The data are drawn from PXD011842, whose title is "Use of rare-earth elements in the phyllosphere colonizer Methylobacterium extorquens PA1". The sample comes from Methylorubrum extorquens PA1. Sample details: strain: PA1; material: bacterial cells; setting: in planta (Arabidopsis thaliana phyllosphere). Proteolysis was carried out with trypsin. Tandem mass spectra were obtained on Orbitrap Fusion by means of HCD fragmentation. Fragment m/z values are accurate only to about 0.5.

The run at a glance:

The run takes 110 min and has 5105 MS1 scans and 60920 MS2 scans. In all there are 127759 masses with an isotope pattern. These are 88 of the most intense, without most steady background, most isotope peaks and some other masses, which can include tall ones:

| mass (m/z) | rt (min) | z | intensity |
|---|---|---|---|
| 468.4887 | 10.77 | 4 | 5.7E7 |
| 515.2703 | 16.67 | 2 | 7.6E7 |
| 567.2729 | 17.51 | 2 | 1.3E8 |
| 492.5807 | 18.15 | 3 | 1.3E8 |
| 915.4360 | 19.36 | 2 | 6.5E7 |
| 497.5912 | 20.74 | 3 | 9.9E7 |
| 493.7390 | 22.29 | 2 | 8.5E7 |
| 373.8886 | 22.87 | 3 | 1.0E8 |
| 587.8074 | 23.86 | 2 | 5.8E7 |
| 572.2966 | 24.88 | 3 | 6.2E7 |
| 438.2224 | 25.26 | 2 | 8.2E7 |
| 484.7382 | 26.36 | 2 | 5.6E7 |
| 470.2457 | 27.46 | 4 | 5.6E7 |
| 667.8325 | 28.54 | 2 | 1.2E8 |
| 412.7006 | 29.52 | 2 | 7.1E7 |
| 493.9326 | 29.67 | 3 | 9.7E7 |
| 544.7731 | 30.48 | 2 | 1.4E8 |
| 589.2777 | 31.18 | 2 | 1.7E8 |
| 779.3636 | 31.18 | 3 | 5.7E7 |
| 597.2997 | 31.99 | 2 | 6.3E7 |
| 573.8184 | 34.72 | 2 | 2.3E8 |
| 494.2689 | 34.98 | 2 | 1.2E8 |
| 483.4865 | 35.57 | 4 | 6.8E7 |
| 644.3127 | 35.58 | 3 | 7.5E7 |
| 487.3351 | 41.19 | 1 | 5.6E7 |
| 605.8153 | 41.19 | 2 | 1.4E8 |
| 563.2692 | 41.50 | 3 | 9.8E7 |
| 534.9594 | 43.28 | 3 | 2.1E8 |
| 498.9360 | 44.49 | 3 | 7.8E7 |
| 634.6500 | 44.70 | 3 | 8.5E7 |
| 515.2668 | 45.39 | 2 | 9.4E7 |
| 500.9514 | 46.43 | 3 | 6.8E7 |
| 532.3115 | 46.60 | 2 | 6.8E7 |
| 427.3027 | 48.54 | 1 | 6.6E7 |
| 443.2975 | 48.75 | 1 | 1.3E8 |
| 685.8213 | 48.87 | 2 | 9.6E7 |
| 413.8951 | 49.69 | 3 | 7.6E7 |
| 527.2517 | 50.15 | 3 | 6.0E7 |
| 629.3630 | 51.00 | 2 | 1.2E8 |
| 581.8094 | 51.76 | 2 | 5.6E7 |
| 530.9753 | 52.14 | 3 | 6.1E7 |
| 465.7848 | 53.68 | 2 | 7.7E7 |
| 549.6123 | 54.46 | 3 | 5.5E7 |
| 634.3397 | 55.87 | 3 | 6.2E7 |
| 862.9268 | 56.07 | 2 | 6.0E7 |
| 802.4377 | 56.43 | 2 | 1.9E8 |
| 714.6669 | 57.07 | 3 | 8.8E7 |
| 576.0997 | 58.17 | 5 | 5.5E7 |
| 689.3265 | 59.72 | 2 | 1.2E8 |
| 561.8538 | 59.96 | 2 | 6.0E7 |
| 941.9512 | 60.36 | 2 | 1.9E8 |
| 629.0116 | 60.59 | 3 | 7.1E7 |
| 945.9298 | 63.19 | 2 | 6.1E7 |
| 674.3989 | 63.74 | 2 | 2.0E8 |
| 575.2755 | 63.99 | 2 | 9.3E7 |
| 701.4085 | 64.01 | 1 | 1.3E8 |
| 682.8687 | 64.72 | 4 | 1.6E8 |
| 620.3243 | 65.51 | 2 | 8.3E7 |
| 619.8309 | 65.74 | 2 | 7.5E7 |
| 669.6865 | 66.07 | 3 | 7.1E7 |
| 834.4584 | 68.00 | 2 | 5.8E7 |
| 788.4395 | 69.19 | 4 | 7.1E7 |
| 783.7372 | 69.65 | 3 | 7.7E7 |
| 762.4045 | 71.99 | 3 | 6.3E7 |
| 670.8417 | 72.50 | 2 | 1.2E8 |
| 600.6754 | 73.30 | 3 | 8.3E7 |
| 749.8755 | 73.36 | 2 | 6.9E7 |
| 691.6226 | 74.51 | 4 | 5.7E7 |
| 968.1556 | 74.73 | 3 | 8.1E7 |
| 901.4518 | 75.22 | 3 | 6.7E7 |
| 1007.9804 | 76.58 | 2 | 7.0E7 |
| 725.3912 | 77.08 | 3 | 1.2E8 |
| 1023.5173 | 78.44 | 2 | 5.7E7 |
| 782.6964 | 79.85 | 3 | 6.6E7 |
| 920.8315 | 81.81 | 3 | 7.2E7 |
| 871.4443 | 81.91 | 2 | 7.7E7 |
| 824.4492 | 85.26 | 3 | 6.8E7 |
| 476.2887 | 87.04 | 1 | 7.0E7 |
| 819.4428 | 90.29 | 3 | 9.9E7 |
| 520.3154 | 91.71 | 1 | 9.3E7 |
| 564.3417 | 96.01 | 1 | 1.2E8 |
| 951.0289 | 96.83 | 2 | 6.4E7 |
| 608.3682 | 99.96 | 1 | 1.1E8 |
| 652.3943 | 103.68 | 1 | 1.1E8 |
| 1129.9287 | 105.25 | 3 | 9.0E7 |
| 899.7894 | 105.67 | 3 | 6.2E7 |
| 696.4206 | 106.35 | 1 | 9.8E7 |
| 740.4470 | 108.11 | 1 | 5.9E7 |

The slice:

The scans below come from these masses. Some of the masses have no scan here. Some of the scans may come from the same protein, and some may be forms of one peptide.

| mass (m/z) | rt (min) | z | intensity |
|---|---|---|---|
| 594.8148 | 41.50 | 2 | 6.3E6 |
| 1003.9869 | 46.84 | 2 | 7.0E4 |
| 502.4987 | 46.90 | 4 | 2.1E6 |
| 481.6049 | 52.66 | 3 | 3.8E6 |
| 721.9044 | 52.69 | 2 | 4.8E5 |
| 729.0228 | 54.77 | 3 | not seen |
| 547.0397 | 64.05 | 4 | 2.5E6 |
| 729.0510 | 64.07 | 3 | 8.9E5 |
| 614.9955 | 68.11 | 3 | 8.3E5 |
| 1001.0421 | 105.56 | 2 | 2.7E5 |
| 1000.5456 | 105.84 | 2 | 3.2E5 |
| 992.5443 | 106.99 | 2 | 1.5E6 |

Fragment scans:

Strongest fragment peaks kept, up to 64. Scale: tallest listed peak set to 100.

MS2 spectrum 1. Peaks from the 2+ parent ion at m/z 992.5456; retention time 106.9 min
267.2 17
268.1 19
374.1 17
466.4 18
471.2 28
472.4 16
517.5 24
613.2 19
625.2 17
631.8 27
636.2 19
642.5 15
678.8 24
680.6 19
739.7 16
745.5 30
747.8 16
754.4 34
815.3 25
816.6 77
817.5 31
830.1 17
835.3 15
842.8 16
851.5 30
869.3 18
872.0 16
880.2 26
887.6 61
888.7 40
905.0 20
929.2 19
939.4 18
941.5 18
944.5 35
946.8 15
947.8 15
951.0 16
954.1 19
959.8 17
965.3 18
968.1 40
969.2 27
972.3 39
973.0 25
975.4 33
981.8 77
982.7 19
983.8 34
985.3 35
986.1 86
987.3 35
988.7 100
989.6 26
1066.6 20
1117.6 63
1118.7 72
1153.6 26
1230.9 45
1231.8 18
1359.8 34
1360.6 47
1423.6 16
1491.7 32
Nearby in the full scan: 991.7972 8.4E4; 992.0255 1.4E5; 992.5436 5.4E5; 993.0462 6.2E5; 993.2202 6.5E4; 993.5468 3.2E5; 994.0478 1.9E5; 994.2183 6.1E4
Ion assignments: 517.5 = y5, 745.5 = y7, 816.6 = y8, 887.6 = y9, 988.7 = y10, 1117.6 = y11, 1230.9 = y12, 1359.8 = y13, 680.6 = y13(2+), 625.2 = b6, 754.4 = b7, 466.4 = a5, 983.8 = p-H2O(2+), 817.5 = y8+i, 888.7 = y9+i, 989.6 = y10+i, 1231.8 = y12+i
Best match: LLGPLMEIETAADLTGLAR
Match confidence: probable, 90%
Next best: none in contention
Source protein: Helicase domain protein (Mchl_4857, B7KSF4, Methylorubrum extorquens)

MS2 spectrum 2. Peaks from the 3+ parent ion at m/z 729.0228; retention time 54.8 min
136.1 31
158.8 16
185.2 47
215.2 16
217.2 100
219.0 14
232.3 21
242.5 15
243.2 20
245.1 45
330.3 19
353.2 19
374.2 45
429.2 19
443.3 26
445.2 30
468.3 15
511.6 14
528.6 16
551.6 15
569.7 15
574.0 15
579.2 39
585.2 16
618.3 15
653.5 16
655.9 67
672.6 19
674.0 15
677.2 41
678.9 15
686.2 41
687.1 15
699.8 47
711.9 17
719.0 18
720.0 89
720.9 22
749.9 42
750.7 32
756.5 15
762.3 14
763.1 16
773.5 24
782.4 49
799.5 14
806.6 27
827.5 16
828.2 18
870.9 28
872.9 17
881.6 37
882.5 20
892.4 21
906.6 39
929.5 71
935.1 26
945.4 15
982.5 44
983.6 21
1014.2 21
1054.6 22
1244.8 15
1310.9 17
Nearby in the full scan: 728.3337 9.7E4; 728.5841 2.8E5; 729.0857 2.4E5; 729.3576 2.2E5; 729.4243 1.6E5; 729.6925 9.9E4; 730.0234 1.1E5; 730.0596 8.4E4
Ion assignments: 232.3 = y2, 468.3 = y4, 782.4 = y7, 881.6 = y8, 982.5 = y9, 655.9 = y13(2+), 699.8 = y14(2+), 749.9 = y15(2+), 806.6 = y16(2+), 870.9 = y17(2+), 906.6 = y18(2+), 245.1 = b2, 374.2 = b3, 445.2 = b4, 215.2 = y2-NH3, 618.3 = y12-H2O(2+), 217.2 = a2, 882.5 = y8+i, 983.6 = y9+i
Best match: MLEAEITSGGDVTVEGQHVGR
Match confidence: confident, 99%
Next best: none in contention
Source protein: Helicase domain protein (Mchl_4857, B7KSF4, Methylorubrum extorquens)

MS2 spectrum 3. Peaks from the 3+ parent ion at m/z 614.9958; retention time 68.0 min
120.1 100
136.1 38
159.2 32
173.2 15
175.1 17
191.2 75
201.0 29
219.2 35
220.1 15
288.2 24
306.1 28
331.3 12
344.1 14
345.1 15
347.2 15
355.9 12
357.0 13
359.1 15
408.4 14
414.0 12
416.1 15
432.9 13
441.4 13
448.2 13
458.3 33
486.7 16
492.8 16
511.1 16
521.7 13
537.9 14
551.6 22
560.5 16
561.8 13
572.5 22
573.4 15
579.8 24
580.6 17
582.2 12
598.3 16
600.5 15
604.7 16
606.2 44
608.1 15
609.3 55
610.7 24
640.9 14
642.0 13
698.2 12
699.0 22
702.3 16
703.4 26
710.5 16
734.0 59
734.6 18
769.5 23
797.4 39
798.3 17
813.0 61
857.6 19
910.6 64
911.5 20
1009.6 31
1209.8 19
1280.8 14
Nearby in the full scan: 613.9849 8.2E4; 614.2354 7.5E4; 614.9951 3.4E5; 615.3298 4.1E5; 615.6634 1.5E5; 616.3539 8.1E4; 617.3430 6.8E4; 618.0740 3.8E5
Ion assignments: 175.1 = y1, 288.2 = y2, 458.3 = y4, 710.5 = y6, 355.9 = y6(2+), 797.4 = y7, 910.6 = y8, 1009.6 = y9, 1209.8 = y11, 1280.8 = y12, 640.9 = y12(2+), 698.2 = y13(2+), 734.0 = y14(2+), 813.0 = y16(2+), 219.2 = b2, 306.1 = b3, 448.2 = b5, 359.1 = b4-H2O, 191.2 = a2, 201.0 = b2-H2O or y3(2+), 769.5 = y15(2+) or b16-H2O(2+), 609.3 = p-H2O(3+), 120.1 = Imm-F, 798.3 = y7+i, 911.5 = y8+i
Best match: FASAADASLVLSHDGIIR
Match confidence: confident, 99%
Next best: none in contention
Source protein: Helicase domain protein (Mchl_4857, B7KSF4, Methylorubrum extorquens)

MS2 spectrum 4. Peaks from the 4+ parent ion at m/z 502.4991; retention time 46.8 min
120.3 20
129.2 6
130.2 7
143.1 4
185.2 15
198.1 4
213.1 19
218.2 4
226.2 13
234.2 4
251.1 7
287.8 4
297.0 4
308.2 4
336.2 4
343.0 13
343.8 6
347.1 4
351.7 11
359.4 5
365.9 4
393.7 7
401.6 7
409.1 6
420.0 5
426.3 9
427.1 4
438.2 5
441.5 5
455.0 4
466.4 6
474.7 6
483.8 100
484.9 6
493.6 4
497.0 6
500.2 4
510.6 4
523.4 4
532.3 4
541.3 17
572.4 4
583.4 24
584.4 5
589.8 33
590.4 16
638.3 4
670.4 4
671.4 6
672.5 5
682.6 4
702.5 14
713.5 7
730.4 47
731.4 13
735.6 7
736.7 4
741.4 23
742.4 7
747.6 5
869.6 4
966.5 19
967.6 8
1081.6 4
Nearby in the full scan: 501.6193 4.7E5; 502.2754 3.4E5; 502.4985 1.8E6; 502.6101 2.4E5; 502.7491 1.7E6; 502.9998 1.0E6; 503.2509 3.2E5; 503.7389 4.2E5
Ion assignments: 218.2 = y2, 541.3 = y5, 670.4 = y6, 741.4 = y7, 869.6 = y8, 966.5 = y9, 483.8 = y9(2+), 1081.6 = y10, 589.8 = y11(2+), 251.1 = b2, 308.2 = b3, 583.4 = b5, 730.4 = b6, 129.2 = y1-H2O, 523.4 = y5-H2O, 702.5 = a6, 120.3 = Imm-F, 584.4 = b5+i, 731.4 = b6+i, 742.4 = y7+i, 967.6 = y9+i
Best match: LHGFQFVPDPQAEGHEAK
Match confidence: confident, 99%
Next best: none in contention
Source protein: Helicase domain protein (Mchl_4857, B7KSF4, Methylorubrum extorquens)

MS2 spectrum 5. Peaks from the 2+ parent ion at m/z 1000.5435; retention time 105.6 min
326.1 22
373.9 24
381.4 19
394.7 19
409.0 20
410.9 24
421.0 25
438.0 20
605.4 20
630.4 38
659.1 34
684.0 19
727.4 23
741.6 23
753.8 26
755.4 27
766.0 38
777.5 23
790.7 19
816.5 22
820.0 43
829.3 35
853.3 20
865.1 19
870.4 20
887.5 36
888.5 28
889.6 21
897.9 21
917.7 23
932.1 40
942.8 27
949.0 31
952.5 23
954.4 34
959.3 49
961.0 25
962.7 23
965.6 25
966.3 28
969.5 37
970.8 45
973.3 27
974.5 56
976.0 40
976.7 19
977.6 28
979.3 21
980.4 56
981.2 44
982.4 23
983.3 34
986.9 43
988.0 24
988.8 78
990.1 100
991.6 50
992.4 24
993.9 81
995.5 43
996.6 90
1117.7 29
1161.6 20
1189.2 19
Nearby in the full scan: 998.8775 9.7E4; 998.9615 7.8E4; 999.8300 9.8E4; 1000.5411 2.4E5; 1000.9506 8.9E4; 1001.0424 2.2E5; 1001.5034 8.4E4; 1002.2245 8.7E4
Relative to scan 1, the neutral mass is about 16.00 Da heavier. Recurring here: scan 1's y8, y9, y10 and y11.
Ion assignments: 630.4 = y6, 816.5 = y8, 887.5 = y9, 988.8 = y10, 1117.7 = y11, 753.8 = y14(2+), 381.4 = b4, 727.4 = y7-H2O, 870.4 = y9-NH3, 991.6 = p-H2O(2+)
Best match: LLGPLM(+15.99)EIETAADLTGLAR
Match confidence: probable, 90%
Next best: none in contention
Source protein: Helicase domain protein (Mchl_4857, B7KSF4, Methylorubrum extorquens)

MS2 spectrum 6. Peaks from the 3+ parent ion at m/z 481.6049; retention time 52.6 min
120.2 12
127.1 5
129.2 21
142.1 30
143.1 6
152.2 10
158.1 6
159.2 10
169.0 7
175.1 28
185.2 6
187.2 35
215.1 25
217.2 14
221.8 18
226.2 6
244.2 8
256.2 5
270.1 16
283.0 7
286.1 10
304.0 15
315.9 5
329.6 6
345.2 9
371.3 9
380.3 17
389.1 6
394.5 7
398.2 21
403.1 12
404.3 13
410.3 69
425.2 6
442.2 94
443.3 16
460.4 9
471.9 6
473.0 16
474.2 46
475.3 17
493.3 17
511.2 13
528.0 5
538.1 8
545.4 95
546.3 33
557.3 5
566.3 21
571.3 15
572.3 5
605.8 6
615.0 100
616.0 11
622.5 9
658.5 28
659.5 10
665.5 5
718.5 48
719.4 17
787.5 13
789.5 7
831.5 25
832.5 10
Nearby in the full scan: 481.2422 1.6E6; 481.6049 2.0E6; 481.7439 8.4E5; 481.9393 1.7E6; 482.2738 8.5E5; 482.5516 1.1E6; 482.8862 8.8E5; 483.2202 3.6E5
Ion assignments: 175.1 = y1, 345.2 = y3, 442.2 = y4, 221.8 = y4(2+), 571.3 = y5, 718.5 = y6, 831.5 = y7, 538.1 = y9(2+), 566.3 = y10(2+), 615.0 = y11(2+), 410.3 = y11(3+), 665.5 = y12(2+), 215.1 = b2, 158.1 = y1-NH3, 425.2 = y4-NH3, 605.8 = y11-H2O(2+), 187.2 = a2, 120.2 = Imm-F, 443.3 = y4+i, 572.3 = y5+i, 719.4 = y6+i, 832.5 = y7+i
Best match: LTPGDKLFEPGIR
Match confidence: confident, 99%
Next best: none in contention
Source protein: Helicase domain protein (Mchl_4857, B7KSF4, Methylorubrum extorquens)

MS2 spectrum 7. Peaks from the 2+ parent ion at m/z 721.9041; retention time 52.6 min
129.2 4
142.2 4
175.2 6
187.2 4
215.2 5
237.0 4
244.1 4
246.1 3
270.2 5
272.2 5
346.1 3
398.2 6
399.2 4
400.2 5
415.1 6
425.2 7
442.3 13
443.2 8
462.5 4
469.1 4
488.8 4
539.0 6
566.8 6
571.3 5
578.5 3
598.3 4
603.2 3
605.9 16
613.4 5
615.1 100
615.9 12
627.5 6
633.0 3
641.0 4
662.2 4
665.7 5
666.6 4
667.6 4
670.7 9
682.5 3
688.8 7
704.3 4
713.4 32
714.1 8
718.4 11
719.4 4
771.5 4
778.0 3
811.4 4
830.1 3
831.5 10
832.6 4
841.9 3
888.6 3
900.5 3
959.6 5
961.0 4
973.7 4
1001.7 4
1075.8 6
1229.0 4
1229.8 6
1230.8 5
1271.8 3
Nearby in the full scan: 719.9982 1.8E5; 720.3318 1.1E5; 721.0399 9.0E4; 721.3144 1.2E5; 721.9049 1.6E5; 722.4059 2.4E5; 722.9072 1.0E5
Same neutral mass as scan 6, at another charge and at about the same time. Shared peaks include that scan's b2, y1, y4, y5, y6, y7 and y11(2+).
Ion assignments: 175.2 = y1, 442.3 = y4, 571.3 = y5, 718.4 = y6, 831.5 = y7, 959.6 = y8, 615.1 = y11(2+), 215.2 = b2, 1001.7 = b9, 270.2 = y2-H2O, 605.9 = y11-H2O(2+), 187.2 = a2, 719.4 = y6+i, 832.6 = y7+i
Best match: LTPGDKLFEPGIR
Match confidence: confident, 99%
Next best: none in contention
Source protein: Helicase domain protein (Mchl_4857, B7KSF4, Methylorubrum extorquens)

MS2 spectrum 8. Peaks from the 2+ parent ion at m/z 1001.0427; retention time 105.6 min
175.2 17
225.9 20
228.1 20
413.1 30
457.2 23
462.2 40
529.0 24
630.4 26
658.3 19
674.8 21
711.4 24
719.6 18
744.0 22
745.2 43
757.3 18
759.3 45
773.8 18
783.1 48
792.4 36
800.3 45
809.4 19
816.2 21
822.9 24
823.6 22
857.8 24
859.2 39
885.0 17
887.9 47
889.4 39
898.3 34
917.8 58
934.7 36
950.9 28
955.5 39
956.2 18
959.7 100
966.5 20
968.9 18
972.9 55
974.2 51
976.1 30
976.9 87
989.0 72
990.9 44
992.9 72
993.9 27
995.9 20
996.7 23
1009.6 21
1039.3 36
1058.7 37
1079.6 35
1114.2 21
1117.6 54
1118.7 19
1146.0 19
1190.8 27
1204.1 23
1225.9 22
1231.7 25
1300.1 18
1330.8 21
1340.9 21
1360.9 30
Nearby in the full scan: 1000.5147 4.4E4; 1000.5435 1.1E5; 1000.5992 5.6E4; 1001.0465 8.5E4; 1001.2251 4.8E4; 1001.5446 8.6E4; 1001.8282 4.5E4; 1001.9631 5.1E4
Ion assignments: 175.2 = y1, 630.4 = y6, 989.0 = y10, 1117.6 = y11, 859.2 = y16(2+), 887.9 = y9 or y17(2+), 1118.7 = y11+i
Best match: LLGPLM(+15.99)EIETAADLTGLAR isolated at M+1
Match confidence: probable, 90%
Next best: none in contention
Source protein: Helicase domain protein (Mchl_4857, B7KSF4, Methylorubrum extorquens)

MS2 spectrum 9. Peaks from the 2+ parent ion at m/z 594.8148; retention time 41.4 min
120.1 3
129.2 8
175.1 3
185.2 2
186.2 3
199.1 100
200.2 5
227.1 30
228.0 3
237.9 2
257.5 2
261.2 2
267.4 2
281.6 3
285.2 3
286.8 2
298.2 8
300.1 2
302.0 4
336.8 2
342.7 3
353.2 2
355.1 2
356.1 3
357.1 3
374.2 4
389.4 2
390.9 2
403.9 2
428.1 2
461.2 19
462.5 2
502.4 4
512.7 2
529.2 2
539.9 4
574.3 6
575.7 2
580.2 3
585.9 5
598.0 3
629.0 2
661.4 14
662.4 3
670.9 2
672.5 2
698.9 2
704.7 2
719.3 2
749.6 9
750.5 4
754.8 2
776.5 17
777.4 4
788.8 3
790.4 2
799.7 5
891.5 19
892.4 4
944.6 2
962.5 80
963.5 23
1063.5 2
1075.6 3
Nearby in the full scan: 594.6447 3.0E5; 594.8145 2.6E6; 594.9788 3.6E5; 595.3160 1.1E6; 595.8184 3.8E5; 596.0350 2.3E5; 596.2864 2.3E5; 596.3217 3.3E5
Ion assignments: 175.1 = y1, 374.2 = y4, 461.2 = y5, 574.3 = y6, 661.4 = y7, 776.5 = y8, 891.5 = y9, 962.5 = y10, 1075.6 = y11, 227.1 = b2, 298.2 = b3, 199.1 = a2, 585.9 = p-H2O(2+), 662.4 = y7+i, 777.4 = y8+i, 892.4 = y9+i, 963.5 = y10+i
Best match: LIADDSLSGAAR
Match confidence: confident, 99%
Next best: none in contention
Source protein: Helicase domain protein (Mchl_4857, B7KSF4, Methylorubrum extorquens)

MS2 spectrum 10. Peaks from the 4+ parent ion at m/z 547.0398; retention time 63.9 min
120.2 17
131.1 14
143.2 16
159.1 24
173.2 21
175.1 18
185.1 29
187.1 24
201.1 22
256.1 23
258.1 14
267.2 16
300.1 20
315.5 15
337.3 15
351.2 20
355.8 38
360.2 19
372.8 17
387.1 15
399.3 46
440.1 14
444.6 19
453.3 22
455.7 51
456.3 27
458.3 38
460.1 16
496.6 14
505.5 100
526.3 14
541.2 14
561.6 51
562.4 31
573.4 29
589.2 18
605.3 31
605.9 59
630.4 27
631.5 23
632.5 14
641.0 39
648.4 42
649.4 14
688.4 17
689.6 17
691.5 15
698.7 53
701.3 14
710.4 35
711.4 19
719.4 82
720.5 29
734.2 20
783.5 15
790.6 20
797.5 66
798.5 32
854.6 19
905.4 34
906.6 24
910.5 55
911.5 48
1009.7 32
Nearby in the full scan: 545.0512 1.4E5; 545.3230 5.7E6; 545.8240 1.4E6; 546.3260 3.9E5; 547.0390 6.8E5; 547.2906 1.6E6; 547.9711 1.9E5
Against scan 3, this peptide measures about 342.16 Da heavier. Shared peaks include that scan's y6, y6(2+), y7, y8, y9, y12(2+), y13(2+) and y14(2+). Shifted by that mass: scan 3's b3 to 648.4 (b6 here).
Ion assignments: 175.1 = y1, 458.3 = y4, 573.4 = y5, 710.4 = y6, 355.8 = y6(2+), 797.5 = y7, 399.3 = y7(2+), 910.5 = y8, 1009.7 = y9, 505.5 = y9(2+), 605.3 = y11(2+), 641.0 = y12(2+), 698.7 = y13(2+), 734.2 = y14(2+), 187.1 = b2, 648.4 = b6, 719.4 = b7, 360.2 = b7(2+), 905.4 = b9, 453.3 = b9(2+), 701.3 = b7-H2O, 159.1 = a2, 120.2 = Imm-F, 649.4 = b6+i, 711.4 = y6+i, 720.5 = b7+i, 798.5 = y7+i, 906.6 = b9+i
Best match: ADRFASAADASLVLSHDGIIR
Match confidence: confident, 99%
Next best: none in contention
Source protein: Helicase domain protein (Mchl_4857, B7KSF4, Methylorubrum extorquens)

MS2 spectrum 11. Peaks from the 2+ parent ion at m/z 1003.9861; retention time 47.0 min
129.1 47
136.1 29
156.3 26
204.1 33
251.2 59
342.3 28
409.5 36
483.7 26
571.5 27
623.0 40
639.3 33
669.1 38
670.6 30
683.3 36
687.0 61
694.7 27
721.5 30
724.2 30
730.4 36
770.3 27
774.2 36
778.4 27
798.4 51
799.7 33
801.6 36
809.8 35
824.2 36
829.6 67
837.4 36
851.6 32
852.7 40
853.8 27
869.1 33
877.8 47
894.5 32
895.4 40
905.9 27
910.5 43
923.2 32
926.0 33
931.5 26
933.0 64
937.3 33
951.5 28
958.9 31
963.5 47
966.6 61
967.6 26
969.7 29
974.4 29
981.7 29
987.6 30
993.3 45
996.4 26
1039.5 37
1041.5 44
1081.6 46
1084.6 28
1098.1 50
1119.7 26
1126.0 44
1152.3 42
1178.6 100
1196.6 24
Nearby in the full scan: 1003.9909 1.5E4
Same neutral mass as scan 4, in a different charge state and at about the same time. The peaks in common include that scan's b2, b6, y9, y9(2+) and y10.
Ion assignments: 966.6 = y9, 483.7 = y9(2+), 1081.6 = y10, 1178.6 = y11, 639.3 = y12(2+), 251.2 = b2, 730.4 = b6, 829.6 = b7, 1041.5 = b9, 129.1 = y1-H2O, 967.6 = y9+i
Best match: LHGFQFVPDPQAEGHEAK
Match confidence: probable, 90%
Next best: none in contention
Source protein: Helicase domain protein (Mchl_4857, B7KSF4, Methylorubrum extorquens)

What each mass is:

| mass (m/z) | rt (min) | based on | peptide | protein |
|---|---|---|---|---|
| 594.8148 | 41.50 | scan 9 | LIADDSLSGAAR | Helicase domain protein (B7KSF4) |
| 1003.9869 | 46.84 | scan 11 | LHGFQFVPDPQAEGHEAK | Helicase domain protein (B7KSF4) |
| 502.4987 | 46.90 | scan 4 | LHGFQFVPDPQAEGHEAK | Helicase domain protein (B7KSF4) |
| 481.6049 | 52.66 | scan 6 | LTPGDKLFEPGIR | Helicase domain protein (B7KSF4) |
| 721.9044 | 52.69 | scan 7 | LTPGDKLFEPGIR | Helicase domain protein (B7KSF4) |
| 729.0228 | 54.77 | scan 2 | MLEAEITSGGDVTVEGQHVGR | Helicase domain protein (B7KSF4) |
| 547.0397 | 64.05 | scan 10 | ADRFASAADASLVLSHDGIIR | Helicase domain protein (B7KSF4) |
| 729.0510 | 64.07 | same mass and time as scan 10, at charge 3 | ADRFASAADASLVLSHDGIIR | Helicase domain protein (B7KSF4) |
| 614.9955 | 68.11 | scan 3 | FASAADASLVLSHDGIIR | Helicase domain protein (B7KSF4) |
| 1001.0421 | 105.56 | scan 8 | LLGPLM(+15.99)EIETAADLTGLAR isolated at M+1 | Helicase domain protein (B7KSF4) |
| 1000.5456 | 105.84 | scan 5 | LLGPLM(+15.99)EIETAADLTGLAR | Helicase domain protein (B7KSF4) |
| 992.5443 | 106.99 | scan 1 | LLGPLMEIETAADLTGLAR | Helicase domain protein (B7KSF4) |

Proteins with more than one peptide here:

- Scans 1, 2, 3, 4, 5, 6, 7, 8, 9, 10 and 11: 7 peptides of Helicase domain protein (Mchl_4857, B7KSF4, Methylorubrum extorquens). These scans cover residues 493-531, 549-569, 578-602 and 620-638 of its 1136 residues.